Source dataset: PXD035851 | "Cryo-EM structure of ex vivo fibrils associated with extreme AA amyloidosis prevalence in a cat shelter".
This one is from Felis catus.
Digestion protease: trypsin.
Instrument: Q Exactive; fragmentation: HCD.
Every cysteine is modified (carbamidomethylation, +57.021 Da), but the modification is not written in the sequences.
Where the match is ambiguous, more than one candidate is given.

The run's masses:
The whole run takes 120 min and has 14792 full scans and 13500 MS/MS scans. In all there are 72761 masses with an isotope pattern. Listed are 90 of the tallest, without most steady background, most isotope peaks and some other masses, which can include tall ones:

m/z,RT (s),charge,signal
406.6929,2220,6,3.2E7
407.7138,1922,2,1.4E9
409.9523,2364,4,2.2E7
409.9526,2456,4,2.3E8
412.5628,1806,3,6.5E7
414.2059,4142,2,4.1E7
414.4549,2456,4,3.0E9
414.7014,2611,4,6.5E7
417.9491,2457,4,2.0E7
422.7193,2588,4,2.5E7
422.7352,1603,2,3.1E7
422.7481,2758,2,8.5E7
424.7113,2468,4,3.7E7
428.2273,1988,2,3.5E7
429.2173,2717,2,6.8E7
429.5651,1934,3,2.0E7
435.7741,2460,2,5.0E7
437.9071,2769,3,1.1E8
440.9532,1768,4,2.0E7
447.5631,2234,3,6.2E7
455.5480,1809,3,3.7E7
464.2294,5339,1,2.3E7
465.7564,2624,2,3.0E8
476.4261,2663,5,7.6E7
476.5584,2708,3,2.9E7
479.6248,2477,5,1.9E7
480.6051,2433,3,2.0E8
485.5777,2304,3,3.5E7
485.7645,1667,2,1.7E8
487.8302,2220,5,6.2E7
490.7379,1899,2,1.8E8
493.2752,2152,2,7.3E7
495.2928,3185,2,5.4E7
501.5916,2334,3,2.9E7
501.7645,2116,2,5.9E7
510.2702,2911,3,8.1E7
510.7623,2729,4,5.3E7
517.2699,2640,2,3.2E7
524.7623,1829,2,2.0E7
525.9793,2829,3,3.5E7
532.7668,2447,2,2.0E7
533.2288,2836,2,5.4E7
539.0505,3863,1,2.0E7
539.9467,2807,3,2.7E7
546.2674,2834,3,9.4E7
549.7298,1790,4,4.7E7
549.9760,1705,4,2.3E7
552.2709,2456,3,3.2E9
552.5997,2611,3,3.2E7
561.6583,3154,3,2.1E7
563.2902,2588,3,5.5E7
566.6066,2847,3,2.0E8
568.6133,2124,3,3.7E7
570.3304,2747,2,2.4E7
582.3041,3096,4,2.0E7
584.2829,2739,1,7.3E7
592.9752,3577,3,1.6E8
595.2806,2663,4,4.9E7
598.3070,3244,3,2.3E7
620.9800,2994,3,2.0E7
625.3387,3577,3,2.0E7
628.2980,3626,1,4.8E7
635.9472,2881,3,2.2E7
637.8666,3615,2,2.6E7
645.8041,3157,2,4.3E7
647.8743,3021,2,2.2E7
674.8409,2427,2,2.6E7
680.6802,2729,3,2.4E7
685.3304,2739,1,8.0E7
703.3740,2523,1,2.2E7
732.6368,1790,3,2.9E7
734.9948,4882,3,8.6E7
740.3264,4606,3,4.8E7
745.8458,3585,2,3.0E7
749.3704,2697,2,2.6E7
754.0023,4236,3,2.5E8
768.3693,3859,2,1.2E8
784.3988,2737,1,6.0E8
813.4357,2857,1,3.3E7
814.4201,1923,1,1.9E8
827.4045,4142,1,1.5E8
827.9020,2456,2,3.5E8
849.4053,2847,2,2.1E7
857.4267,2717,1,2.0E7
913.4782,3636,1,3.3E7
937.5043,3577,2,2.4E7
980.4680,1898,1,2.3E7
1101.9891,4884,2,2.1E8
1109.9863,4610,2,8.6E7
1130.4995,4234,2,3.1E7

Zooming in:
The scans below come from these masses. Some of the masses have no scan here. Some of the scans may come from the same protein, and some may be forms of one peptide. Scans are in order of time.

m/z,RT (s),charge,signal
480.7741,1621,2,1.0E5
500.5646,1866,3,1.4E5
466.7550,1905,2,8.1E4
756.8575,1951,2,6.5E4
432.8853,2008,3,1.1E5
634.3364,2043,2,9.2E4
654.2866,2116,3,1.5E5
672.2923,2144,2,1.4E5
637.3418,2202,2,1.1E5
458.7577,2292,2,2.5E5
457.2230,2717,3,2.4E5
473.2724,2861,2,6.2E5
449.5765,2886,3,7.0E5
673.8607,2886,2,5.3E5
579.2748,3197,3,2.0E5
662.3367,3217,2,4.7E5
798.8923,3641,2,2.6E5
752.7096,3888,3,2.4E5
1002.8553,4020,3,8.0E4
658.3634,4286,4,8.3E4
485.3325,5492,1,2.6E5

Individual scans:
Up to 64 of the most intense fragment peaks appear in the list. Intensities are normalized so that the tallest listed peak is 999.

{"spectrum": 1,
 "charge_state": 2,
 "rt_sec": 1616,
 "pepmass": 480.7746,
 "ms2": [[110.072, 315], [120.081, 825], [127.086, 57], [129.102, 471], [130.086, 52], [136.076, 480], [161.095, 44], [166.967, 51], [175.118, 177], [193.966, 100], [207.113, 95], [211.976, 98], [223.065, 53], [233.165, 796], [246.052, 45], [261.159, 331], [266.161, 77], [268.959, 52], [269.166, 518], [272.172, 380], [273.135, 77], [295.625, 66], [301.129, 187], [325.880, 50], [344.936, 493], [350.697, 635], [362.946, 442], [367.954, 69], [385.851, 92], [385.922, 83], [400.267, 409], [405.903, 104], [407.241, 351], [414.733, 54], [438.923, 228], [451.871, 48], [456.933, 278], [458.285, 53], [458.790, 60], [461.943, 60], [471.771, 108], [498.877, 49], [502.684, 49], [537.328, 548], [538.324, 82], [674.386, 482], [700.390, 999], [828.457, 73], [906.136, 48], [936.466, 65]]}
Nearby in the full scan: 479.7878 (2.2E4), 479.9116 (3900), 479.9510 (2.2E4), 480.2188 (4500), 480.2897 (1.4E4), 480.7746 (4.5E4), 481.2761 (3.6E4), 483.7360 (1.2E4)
Annotation: y1 175.118, y2 272.172, y3 400.267, y4 537.328, y4^2 269.166, y5 700.390, y5^2 350.697, y6^2 407.241, b2 261.159, a2 233.165, prec-H2O^2 471.771, internal-HK 266.161, internal-YH-CO 273.135, internal-YH 301.129, imm(H) 110.072, imm(F) 120.081, imm(Y) 136.076
Best match: FLYHKPR (0.99)

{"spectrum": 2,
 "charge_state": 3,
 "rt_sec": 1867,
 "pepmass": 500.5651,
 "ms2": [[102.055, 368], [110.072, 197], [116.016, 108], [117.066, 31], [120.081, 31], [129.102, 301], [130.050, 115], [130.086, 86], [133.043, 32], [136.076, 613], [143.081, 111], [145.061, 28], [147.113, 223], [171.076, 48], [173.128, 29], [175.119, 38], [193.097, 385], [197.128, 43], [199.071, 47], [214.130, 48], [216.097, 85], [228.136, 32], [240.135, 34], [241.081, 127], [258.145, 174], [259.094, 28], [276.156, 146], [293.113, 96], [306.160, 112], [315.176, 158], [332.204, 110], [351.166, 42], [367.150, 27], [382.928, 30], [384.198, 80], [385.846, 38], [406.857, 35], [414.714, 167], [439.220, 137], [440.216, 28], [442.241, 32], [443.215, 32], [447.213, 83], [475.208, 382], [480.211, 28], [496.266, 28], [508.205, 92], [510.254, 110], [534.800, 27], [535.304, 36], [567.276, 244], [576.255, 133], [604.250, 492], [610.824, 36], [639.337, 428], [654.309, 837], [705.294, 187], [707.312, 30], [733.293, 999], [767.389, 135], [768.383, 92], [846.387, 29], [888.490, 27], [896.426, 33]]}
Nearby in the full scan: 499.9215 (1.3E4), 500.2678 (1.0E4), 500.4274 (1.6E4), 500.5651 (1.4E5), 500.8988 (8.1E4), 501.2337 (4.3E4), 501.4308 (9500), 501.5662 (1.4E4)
Annotation: y1 147.113, y2 276.156, y3 439.220, y4 510.254, y5 567.276, y6 654.309, y7 767.389, y7^2 384.198, y8 896.426, b2 214.130, b3 315.176, b4 475.208, b5 604.250, b6 733.293, b6^2 367.150, y1-H2O 129.102, y1-NH3 130.086, y2-H2O 258.145, a4 447.213, a5 576.255, a6 705.294, internal-SG-CO 117.066, internal-SG 145.061, internal-SGA 216.097, internal-EE-H2O 241.081, internal-EE 259.094, internal-YE 293.113, imm(E) 102.055, imm(C(cam)) 133.043, imm(Y) 136.076
Best match: RGTCEEISGAYEK (0.99)

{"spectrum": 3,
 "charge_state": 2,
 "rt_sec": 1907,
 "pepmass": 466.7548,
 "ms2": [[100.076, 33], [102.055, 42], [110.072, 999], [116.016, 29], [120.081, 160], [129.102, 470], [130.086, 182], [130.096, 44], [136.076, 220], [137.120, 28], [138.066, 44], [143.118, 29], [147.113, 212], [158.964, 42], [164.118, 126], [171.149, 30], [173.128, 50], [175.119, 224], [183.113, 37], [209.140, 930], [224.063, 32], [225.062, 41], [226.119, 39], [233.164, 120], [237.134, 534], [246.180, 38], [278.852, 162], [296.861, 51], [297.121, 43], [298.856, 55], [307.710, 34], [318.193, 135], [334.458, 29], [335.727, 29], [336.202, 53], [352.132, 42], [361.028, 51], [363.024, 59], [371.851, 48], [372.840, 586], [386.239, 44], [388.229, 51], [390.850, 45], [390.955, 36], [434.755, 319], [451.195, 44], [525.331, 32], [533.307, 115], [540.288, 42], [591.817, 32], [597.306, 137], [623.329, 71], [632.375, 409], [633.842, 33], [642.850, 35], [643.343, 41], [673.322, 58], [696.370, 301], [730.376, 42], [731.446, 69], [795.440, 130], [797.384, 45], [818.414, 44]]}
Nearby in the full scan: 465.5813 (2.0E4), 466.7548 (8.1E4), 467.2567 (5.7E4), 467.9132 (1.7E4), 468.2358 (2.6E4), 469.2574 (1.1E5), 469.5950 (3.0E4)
Annotation: y1 147.113, y2 246.180, y5 597.306, y6 696.370, y7 795.440, b2 237.134, b3 336.202, b5 540.288, y1-H2O 129.102, y1-NH3 130.086, y4-CH4SO 386.239, y5-CH4SO 533.307, y6-CH4SO 632.375, y7-CH4SO 731.446, b3-H2O 318.193, b6-CH4SO 623.329, a2 209.140, prec-CH4SO^2 434.755, internal-FGM[Oxidation] 352.132, imm(H) 110.072, imm(F) 120.081
Best match: HVVFGM[Oxidation]VK (0.99)

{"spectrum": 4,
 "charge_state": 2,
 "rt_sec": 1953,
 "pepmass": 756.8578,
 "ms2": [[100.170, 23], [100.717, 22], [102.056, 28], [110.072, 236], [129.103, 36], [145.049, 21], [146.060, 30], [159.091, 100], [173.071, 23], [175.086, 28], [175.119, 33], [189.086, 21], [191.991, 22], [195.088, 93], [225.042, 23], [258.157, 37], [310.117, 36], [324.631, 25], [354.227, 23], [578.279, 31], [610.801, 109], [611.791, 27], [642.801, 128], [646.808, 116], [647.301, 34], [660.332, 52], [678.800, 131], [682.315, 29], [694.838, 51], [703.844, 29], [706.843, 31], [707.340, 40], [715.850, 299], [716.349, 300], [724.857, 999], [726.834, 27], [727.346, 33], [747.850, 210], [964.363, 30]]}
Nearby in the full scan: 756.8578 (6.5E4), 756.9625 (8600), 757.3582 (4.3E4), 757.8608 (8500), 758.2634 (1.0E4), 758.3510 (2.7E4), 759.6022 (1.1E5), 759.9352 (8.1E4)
Annotation: none
Best match: no confident match

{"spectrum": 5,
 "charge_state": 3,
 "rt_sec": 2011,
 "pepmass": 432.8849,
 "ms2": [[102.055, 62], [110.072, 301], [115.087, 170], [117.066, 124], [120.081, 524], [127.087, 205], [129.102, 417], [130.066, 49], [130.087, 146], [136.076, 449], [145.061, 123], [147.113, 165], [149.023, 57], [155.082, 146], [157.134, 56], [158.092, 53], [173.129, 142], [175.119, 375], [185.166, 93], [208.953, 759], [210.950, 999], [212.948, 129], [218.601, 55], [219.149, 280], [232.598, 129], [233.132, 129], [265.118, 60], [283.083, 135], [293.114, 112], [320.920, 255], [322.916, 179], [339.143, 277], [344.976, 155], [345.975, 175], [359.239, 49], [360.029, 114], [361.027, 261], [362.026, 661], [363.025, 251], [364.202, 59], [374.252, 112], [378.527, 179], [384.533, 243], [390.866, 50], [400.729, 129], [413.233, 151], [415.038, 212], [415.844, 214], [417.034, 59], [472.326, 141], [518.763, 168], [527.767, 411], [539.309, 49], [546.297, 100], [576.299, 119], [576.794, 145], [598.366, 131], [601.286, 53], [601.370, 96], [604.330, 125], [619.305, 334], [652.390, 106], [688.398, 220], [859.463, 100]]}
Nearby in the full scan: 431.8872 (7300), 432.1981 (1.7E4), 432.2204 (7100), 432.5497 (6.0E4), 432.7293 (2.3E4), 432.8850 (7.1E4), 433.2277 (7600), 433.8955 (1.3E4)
Annotation: none
Best match: no confident match

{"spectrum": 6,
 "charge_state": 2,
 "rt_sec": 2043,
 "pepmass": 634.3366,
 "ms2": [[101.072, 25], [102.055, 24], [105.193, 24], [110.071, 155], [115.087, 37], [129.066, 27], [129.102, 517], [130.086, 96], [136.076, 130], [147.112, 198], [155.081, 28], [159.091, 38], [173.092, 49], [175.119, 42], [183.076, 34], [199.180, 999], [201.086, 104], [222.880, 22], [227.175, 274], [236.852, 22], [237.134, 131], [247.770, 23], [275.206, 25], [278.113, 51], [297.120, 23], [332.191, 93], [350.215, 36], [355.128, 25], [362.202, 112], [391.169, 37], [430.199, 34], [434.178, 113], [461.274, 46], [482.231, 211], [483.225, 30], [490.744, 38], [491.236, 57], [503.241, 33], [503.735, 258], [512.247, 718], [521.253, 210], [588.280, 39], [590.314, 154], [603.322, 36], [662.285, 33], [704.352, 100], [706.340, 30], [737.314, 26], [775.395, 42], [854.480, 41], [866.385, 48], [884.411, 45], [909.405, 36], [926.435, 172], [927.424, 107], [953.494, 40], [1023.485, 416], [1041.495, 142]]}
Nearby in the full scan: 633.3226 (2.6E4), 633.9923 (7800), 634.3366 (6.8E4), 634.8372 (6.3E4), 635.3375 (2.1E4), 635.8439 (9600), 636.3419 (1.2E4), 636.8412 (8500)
Annotation: none
Best match: no peptide assigned

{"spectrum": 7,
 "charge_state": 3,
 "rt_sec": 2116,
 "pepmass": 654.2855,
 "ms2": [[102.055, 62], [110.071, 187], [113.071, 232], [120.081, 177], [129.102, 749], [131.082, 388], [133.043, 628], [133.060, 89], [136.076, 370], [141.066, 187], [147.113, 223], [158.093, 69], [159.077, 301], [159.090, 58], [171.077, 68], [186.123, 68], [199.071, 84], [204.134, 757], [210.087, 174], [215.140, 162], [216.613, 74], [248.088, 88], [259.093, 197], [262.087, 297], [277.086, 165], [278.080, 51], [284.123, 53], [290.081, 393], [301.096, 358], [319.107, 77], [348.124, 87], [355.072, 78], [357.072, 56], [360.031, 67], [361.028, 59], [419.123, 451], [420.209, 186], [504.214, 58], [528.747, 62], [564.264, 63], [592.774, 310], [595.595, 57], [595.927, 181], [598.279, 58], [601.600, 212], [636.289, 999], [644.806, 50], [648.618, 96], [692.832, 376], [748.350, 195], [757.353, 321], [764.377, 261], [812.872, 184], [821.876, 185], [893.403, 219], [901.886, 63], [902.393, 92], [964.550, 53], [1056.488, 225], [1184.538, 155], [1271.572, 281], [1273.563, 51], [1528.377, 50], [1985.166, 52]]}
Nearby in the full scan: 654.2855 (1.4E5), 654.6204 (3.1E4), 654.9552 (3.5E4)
Annotation: y1 147.113, y2 204.134, y4 420.209, y6 636.289, y7 764.377, y9 1056.488, y9^2 528.747, y10^2 564.264, y11 1184.538, y11^2 592.774, y12 1271.572, y13^2 692.832, y14^2 757.353, y15^2 821.876, y16^2 901.886, y16^3 601.600, b2 159.077, b3 319.107, y1-H2O 129.102, y2-H2O 186.123, y14-H2O^2 748.350, y15-H2O^2 812.872, b2-H2O 141.066, b3-H2O 301.096, a2 131.082, internal-EE 259.093, internal-TC 262.087, internal-CE 290.081, internal-CEE 419.123, imm(E) 102.055, imm(C(cam)) 133.043, imm(Y) 136.076, y16^2 M+1 902.393
Best match: GTCEEISGAYEKTDTDGK (0.99)

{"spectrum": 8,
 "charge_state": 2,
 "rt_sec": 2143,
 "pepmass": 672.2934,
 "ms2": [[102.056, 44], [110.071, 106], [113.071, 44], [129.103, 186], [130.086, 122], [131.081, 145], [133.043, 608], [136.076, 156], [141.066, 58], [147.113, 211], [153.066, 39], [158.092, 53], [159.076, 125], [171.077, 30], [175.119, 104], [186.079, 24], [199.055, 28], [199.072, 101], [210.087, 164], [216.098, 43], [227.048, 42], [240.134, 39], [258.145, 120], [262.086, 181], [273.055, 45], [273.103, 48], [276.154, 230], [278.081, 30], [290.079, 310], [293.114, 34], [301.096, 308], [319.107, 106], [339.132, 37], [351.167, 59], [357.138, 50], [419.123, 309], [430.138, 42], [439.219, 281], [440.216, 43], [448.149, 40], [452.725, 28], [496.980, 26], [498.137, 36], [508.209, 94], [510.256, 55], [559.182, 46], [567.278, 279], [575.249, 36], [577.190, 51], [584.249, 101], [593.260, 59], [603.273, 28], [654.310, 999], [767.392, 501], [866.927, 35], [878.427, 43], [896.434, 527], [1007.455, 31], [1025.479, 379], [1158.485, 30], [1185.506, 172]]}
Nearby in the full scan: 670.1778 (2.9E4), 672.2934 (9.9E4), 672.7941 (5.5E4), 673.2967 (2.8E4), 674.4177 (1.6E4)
Against scan 2, the neutral mass is about 156.10 Da lighter. The peaks in common include that scan's y1, y2, y3, y4, y5, y6, y7 and y8. Shifted by that mass: scan 2's b3 to 159.076 (b2 here), b4 to 319.107 (b3 here), b5 to 448.149 (b4 here), b6 to 577.190 (b5 here).
Annotation: y1 147.113, y2 276.154, y3 439.219, y4 510.256, y5 567.278, y6 654.310, y7 767.392, y8 896.434, y9 1025.479, y10 1185.506, y10^2 593.260, b2 159.076, b3 319.107, b4 448.149, b5 577.190, y1-H2O 129.103, y1-NH3 130.086, y2-H2O 258.145, y8-H2O 878.427, y10-H2O^2 584.249, b2-H2O 141.066, b3-H2O 301.096, b4-H2O 430.138, b5-H2O 559.182, a2 131.081, internal-SGA 216.098, internal-TC 262.086, internal-CE 290.079, internal-YE 293.114, internal-CEE 419.123, imm(E) 102.056, imm(C(cam)) 133.043, imm(Y) 136.076
Best match: GTCEEISGAYEK (0.99)

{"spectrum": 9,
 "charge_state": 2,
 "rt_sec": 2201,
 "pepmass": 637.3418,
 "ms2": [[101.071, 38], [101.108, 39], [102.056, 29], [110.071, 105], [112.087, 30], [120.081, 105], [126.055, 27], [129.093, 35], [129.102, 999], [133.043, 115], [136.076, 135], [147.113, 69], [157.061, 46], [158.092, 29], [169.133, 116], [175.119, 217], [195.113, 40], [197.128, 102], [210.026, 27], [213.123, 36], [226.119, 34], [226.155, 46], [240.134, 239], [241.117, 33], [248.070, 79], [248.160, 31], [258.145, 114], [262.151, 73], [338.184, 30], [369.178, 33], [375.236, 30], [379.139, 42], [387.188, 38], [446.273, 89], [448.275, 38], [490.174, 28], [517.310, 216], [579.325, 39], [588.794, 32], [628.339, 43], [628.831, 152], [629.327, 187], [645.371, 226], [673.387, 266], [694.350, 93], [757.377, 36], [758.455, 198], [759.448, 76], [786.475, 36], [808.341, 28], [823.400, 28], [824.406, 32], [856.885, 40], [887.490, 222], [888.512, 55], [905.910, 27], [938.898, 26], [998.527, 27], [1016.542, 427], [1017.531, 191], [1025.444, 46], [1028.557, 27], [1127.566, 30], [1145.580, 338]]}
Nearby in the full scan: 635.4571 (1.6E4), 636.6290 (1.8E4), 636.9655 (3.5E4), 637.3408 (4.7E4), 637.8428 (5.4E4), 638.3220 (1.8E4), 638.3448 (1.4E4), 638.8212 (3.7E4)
Annotation: y1 175.119, y2 262.151, y3 375.236, y4 446.273, y5 517.310, y6 645.371, y7 758.455, y8 887.490, y9 1016.542, y10 1145.580, b2 258.145, b3 387.188, b6 757.377, y1-NH3 158.092, y9-H2O 998.527, y10-H2O 1127.566, b2-H2O 240.134, b2-NH3 241.117, b3-H2O 369.178, a1 101.108, prec-H2O^2 628.339, prec-NH3^2 628.831, imm(Q) 101.071, imm(E) 102.056, imm(R-NH3) 112.087, prec-NH3^2 M+1 629.327
Best match: KEEELQAALSR (0.99)

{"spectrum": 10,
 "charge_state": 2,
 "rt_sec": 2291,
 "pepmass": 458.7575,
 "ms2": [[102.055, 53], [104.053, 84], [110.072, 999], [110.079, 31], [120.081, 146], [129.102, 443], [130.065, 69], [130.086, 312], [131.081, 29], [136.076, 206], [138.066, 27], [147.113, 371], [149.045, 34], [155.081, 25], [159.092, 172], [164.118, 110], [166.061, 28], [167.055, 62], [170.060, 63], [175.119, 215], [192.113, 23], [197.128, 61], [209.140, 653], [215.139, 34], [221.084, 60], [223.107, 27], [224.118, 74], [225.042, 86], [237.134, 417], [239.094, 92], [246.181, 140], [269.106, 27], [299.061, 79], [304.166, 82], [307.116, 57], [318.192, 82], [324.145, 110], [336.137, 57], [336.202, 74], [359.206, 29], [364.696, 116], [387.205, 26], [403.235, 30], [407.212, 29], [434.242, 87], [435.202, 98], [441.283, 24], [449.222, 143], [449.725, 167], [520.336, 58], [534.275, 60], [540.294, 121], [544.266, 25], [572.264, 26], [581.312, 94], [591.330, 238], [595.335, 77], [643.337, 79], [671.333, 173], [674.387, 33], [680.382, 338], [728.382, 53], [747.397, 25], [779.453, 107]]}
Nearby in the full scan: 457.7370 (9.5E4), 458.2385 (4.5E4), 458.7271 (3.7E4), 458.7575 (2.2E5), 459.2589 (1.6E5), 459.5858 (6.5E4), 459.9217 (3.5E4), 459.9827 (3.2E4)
Relative to scan 3, this peptide measures about 15.99 Da lighter. Recurring here: scan 3's b2, b3, b5, y1 and y2. Moved by the same mass: that scan's y5 to 581.312, y6 to 680.382, y7 to 779.453.
Annotation: y1 147.113, y2 246.181, y4 434.242, y5 581.312, y6 680.382, y7 779.453, b2 237.134, b3 336.202, b5 540.294, b6 671.333, y1-H2O 129.102, y1-NH3 130.086, b3-H2O 318.192, a2 209.140, a6 643.337, internal-VFG 304.166, internal-FGM 336.137, internal-VVFG 403.235, imm(M) 104.053, imm(H) 110.072, imm(F) 120.081
Best match: HVVFGMVK (0.99)

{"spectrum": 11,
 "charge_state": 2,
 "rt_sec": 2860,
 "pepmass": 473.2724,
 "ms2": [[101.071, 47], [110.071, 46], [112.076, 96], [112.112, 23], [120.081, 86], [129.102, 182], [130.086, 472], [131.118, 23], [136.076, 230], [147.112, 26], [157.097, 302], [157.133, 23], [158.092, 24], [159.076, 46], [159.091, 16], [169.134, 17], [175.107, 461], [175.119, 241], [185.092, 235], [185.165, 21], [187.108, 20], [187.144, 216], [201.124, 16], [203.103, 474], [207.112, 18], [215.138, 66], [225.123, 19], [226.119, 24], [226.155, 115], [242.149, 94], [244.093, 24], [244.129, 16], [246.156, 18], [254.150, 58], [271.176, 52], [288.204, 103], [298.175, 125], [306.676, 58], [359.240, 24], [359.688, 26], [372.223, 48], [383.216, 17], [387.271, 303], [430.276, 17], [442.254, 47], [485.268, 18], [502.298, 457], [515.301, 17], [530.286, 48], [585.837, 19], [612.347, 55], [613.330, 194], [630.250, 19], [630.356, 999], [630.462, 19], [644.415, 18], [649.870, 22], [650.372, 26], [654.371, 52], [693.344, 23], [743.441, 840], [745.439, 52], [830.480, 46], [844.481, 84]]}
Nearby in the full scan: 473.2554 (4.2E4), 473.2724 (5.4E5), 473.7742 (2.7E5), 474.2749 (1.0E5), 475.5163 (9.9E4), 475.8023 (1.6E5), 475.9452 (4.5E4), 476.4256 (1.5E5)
Annotation: y1 175.119, y2 288.204, y3 387.271, y4 502.298, y5 630.356, y6 743.441, y6^2 372.223, y7 844.481, b2 203.103, y1-NH3 158.092, y2-NH3 271.176, y4-NH3 485.268, y5-H2O 612.347, y5-NH3 613.330, y5-H2O^2 306.676, b2-H2O 185.092, b3-H2O 298.175, a2 175.107, internal-TI-CO 187.144, internal-TI 215.138, internal-IQ 242.149, internal-QD 244.093, imm(Q) 101.071
Best match: TTIQDVLR (0.99)

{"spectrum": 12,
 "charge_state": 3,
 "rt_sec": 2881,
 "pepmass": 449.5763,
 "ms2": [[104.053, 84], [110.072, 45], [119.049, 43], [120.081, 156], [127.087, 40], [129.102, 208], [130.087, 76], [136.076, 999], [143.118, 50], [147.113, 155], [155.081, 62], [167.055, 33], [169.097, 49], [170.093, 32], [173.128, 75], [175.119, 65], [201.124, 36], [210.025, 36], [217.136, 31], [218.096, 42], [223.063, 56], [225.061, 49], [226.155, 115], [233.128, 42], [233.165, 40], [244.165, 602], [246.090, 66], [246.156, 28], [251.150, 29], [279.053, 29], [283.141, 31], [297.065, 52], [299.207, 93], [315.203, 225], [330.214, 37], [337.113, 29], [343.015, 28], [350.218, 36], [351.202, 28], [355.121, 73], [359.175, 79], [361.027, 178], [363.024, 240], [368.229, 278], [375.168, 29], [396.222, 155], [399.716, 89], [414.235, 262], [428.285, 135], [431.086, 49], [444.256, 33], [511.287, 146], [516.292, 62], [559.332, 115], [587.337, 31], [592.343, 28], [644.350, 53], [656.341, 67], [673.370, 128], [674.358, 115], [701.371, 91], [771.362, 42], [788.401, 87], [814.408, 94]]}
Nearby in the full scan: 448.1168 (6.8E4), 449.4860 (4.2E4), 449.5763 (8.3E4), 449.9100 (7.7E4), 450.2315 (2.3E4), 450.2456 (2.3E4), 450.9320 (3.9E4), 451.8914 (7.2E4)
Annotation: y1 147.113, y2 244.165, y3 315.203, y4 428.285, y5 559.332, y6 673.370, b3 299.207, b4 414.235, b5 511.287, b7 788.401, y1-H2O 129.102, y1-NH3 130.087, y2-H2O 226.155, b2-NH3 169.097, b4-H2O 396.222, b6-H2O 656.341, b7-NH3 771.362, internal-NM-CO 218.096, internal-NM 246.090, internal-NML 359.175, internal-PYN 375.168, imm(M) 104.053, imm(Y) 136.076
Best match: KGLDPYNMLAPK (0.99)

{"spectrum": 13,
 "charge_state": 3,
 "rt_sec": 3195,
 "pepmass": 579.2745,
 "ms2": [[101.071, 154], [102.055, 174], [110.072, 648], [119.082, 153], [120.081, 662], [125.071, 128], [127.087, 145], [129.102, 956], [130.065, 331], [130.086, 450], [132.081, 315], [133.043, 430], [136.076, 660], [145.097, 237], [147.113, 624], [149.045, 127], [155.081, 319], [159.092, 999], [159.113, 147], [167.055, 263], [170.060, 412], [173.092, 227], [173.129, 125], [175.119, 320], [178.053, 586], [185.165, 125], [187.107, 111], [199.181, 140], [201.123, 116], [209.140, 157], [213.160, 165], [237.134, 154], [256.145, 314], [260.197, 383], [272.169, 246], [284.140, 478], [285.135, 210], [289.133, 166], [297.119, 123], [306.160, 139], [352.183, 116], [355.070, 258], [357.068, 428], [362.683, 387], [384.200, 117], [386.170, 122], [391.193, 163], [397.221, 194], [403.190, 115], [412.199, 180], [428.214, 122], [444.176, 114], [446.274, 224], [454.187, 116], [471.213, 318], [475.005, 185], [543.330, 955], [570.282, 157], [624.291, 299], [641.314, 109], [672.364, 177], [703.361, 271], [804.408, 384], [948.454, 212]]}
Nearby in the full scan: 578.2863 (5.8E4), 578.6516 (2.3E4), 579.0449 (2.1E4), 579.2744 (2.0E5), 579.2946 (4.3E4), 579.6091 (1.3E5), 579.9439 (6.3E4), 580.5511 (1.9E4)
Annotation: y1 147.113, y2 260.197, y3 446.274, y4 543.330, y4^2 272.169, y5 703.361, y5^2 352.183, y6 804.408, y8 948.454, b3 471.213, b4 570.282, b5 641.314, y1-H2O 129.102, y1-NH3 130.086, y11-H2O^2 624.291, a2 306.160, internal-FHV 384.200, internal-PWL 397.221, imm(H) 110.072, imm(F) 120.081, imm(C(cam)) 133.043, imm(W) 159.092
Best match: WFHVAM[Oxidation]GSTCPWLK (0.99)

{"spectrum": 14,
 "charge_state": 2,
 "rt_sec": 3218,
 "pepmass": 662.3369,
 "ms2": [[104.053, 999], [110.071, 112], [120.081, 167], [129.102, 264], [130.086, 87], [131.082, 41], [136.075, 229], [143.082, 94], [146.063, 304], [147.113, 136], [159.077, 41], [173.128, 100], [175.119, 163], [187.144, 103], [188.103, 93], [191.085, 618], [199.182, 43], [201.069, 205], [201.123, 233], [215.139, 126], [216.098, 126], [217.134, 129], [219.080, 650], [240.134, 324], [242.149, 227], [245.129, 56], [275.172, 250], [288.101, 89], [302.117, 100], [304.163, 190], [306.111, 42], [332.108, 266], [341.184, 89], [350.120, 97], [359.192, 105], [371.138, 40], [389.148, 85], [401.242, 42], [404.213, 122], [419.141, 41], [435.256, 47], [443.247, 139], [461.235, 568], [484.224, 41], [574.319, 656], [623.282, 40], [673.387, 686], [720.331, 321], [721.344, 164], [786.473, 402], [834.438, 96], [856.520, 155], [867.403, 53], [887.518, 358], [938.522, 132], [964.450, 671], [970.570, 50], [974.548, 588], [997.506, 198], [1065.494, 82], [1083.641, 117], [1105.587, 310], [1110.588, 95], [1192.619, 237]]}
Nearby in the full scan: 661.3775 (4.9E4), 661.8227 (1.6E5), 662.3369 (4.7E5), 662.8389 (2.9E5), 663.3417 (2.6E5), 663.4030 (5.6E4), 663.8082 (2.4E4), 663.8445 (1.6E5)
Annotation: y1 147.113, y3 275.172, y4 404.213, y5 461.235, y6 574.319, y7 673.387, y8 786.473, y9 887.518, y10 974.548, y11 1105.587, y12 1192.619, b2 219.080, b3 350.120, y1-H2O 129.102, y1-NH3 130.086, y2-NH3 201.123, y9-H2O^2 435.256, b2-H2O 201.069, b3-H2O 332.108, b4-H2O 419.141, a2 191.085, internal-TL-CO 187.144, internal-TL 215.139, internal-SMS-H2O 288.101, internal-SMS 306.111, internal-STLV 401.242, imm(M) 104.053
Best match: MSMSTLVLGEGAK (0.99)
Probable second peptide in the scan: GTVTPFPGFDER, charge 2, m/z 661.82; its peaks: b2 159.077, y1 175.119, y2 304.163, b4 359.192, y5 623.282, y6 720.331, y7 867.403, y8 964.450, y9 1065.494

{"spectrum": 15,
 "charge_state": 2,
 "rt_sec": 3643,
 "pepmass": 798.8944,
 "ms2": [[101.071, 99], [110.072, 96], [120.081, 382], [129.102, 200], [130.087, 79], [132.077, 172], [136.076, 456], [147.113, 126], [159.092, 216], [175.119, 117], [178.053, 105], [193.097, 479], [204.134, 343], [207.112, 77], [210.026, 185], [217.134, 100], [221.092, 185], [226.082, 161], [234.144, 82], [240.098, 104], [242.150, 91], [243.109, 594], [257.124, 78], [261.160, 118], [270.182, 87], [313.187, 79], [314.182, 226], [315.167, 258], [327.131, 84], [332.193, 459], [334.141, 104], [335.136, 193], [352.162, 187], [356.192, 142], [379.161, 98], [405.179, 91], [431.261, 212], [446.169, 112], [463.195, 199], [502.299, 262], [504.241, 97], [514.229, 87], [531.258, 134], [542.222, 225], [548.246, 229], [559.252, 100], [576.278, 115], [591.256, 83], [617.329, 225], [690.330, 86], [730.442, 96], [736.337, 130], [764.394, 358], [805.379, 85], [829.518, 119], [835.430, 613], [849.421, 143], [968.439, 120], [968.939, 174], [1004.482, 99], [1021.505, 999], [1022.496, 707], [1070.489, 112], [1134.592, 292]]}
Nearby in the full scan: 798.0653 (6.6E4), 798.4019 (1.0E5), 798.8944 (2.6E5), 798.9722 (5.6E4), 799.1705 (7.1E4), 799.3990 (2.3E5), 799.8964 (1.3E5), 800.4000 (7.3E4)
Annotation: y1 147.113, y2 204.134, y3 332.193, y4 431.261, y5 502.299, y6 617.329, y7 764.394, y8 835.430, y9 1021.505, y10 1134.592, b2 221.092, b3 335.136, b4 463.195, b5 576.278, y1-H2O 129.102, y1-NH3 130.087, y3-H2O 314.182, y3-NH3 315.167, y9-NH3 1004.482, b4-NH3 446.169, b5-NH3 559.252, a2 193.097, internal-QL 242.150, internal-NQ 243.109, internal-AFD 334.141, internal-NQL 356.192, internal-AFDA 405.179, imm(Q) 101.071, imm(F) 120.081, imm(Y) 136.076, imm(W) 159.092
Best match: GYNQLWAFDAVQGK (0.99)

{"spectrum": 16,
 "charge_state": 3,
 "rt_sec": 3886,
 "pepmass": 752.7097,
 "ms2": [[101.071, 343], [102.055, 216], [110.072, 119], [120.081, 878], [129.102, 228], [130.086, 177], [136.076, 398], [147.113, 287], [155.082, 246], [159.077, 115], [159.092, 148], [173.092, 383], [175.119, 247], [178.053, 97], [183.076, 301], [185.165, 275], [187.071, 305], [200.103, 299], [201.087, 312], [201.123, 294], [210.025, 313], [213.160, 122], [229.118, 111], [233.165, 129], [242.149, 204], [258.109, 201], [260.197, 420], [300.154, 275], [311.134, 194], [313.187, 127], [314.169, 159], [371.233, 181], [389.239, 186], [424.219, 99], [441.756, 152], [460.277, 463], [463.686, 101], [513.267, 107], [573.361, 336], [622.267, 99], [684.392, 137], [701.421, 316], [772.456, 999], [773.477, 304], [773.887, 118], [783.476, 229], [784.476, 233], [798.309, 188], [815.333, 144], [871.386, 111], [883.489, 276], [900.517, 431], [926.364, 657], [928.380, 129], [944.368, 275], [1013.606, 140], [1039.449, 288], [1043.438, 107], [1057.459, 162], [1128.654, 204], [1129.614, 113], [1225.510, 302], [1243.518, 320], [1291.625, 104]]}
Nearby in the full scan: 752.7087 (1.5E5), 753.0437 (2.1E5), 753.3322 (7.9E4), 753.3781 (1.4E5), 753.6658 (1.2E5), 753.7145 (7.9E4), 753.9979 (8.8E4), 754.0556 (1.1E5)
Annotation: y1 147.113, y2 260.197, y3 389.239, y4 460.277, y5 573.361, y6 701.421, y7 772.456, y8 900.517, y9 1013.606, b2 201.087, b8 944.368, b9 1057.459, b11 1243.518, b11^2 622.267, y1-H2O 129.102, y1-NH3 130.086, y3-H2O 371.233, y6-NH3 684.392, y8-NH3 883.489, y8-H2O^2 441.756, b2-H2O 183.076, b7-H2O 798.309, b8-H2O 926.364, b8-H2O^2 463.686, b9-H2O 1039.449, b11-H2O 1225.510, a1 102.055, a2 173.092, internal-AS 159.077, internal-AD 187.071, internal-QA 200.103, internal-DL-CO 201.123, internal-DL 229.118, internal-QI 242.149, internal-EQ 258.109, internal-IAD 300.154, internal-QIA 313.187, internal-IAE 314.169, imm(Q) 101.071, imm(H) 110.072, imm(F) 120.081
Best match: EASDFHEQIADLQAQIAELK (0.99)

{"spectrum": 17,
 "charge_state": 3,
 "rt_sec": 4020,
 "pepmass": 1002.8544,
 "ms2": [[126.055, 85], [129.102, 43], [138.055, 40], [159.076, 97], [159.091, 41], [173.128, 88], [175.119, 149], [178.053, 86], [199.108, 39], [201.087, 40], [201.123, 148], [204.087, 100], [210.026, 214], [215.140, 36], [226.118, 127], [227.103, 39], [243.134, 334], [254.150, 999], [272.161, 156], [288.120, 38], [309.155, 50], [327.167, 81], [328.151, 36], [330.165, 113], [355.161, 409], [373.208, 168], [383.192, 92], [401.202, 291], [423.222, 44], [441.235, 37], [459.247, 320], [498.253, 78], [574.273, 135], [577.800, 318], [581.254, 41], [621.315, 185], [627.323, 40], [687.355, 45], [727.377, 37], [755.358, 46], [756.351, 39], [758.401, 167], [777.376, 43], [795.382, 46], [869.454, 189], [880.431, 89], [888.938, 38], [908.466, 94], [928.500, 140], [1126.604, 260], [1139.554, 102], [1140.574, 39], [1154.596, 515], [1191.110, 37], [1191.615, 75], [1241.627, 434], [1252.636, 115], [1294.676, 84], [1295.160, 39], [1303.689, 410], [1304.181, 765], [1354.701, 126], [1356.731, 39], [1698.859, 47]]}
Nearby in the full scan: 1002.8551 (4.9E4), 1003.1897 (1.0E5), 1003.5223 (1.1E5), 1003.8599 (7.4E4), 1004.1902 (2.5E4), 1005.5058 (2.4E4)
Annotation: y1 175.119, y3 459.247, y4 574.273, y5 687.355, y6 758.401, y8 928.500, y10 1154.596, y10^2 577.800, y11 1241.627, y11^2 621.315, y12 1354.701, y16 1698.859, y21^2 1126.604, y22^2 1191.110, y25^2 1303.689, b2 159.076, b3 272.161, b4 401.202, b5 498.253, b8 755.358, y3-H2O 441.235, y25-H2O^2 1294.676, y25-NH3^2 1295.160, b3-H2O 254.150, b4-H2O 383.192, a4 373.208, internal-SL-CO 173.128, internal-EP-CO 199.108, internal-AE 201.087, internal-SL 201.123, internal-TI 215.140, internal-PGA 226.118, internal-EP 227.103, internal-LE 243.134, internal-PET 328.151, internal-SLE 330.165, internal-EPGA 355.161, internal-PGAEPE 581.254, y22^2 M+1 1191.615, y25^2 M+1 1304.181
Best match: ASLEPGAEPETIISSGLISPEGLAIDHFR (0.99)

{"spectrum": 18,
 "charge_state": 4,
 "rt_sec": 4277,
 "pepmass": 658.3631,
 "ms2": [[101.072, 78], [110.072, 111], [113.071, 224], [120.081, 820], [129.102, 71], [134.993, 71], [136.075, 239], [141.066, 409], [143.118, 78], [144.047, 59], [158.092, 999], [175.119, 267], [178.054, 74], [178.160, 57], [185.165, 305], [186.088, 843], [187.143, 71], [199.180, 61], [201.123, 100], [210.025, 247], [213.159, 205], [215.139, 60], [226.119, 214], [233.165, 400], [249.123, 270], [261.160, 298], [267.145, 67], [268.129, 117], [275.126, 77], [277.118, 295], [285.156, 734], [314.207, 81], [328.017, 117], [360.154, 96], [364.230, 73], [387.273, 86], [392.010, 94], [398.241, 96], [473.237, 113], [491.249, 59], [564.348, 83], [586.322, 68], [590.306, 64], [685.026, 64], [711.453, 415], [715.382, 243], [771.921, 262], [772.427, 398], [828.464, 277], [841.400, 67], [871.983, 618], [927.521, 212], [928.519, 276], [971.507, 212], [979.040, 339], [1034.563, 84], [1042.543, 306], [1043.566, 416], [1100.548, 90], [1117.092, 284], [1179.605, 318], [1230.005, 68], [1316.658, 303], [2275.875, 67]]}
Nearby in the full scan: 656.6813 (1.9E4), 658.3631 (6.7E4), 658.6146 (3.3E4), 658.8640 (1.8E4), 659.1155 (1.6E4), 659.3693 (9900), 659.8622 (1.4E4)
Annotation: y1 175.119, y3 387.273, y6 711.453, y8 927.521, y9 1042.543, y10 1179.605, y10^2 590.306, y11 1316.658, y12^2 715.382, y13^2 771.921, y14^2 828.464, y15^2 871.983, y16^2 928.519, y17^2 979.040, y18^2 1043.566, y19^2 1117.092, b2 186.088, b3 285.156, b4 398.241, y18-H2O^2 1034.563, b3-H2O 267.145, b3-NH3 268.129, a2 158.092, internal-VL-CO 185.165, internal-TI-CO 187.143, internal-IS 201.123, internal-VL 213.159, internal-TI 215.139, internal-LF-CO 233.165, internal-FE-CO 249.123, internal-LF 261.160, internal-HH 275.126, internal-FE 277.118, internal-ISL 314.207, internal-LFET 491.249, imm(H) 110.072, imm(F) 120.081, y13^2 M+1 772.427
Best match: NAVLFETISLIIHHDSEPNLLVR (0.99)

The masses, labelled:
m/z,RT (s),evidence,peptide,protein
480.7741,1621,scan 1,FLYHKPR,AMBP
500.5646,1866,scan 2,RGTCEEISGAYEK,AMBP
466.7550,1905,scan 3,HVVFGM[Oxidation]VK,PPIA
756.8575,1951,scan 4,unlabelled,-
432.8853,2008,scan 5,unlabelled,-
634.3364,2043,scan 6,unlabelled,-
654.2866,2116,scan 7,GTCEEISGAYEKTDTDGK,AMBP
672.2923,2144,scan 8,GTCEEISGAYEK,AMBP
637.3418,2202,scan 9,KEEELQAALSR,MYH11
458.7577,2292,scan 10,HVVFGMVK,PPIA
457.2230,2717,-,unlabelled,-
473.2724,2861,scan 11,TTIQDVLR,AP2A2
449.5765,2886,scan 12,KGLDPYNMLAPK,COX5B
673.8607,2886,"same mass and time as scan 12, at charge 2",KGLDPYNMLAPK,COX5B
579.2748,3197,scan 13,WFHVAM[Oxidation]GSTCPWLK,AMBP
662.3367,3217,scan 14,MSMSTLVLGEGAK,AMBP
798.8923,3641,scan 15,GYNQLWAFDAVQGK,AMBP
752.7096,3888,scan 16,EASDFHEQIADLQAQIAELK,MYH11
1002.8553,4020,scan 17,ASLEPGAEPETIISSGLISPEGLAIDHFR,NID2
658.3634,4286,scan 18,NAVLFETISLIIHHDSEPNLLVR,AP2A2
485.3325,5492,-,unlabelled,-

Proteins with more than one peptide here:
- Scans 1, 2, 7, 8, 13, 14 and 15: 7 peptides of Protein AMBP (AMBP, E1CJT2). These scans cover residues 44-57, 63-75, 88-113 and 298-311 of its 352 residues.
- Scans 9 and 16: 2 peptides of Myosin heavy chain 11 (MYH11, A0ABI7XLU1). These scans cover residues 1070-1089 and 1095-1105 of its 1979 residues.
- Scans 11 and 18: 2 peptides of AP-2 complex subunit alpha (AP2A2, A0ABI7W4J1). These scans cover residues 306-328 and 556-563 of its 941 residues.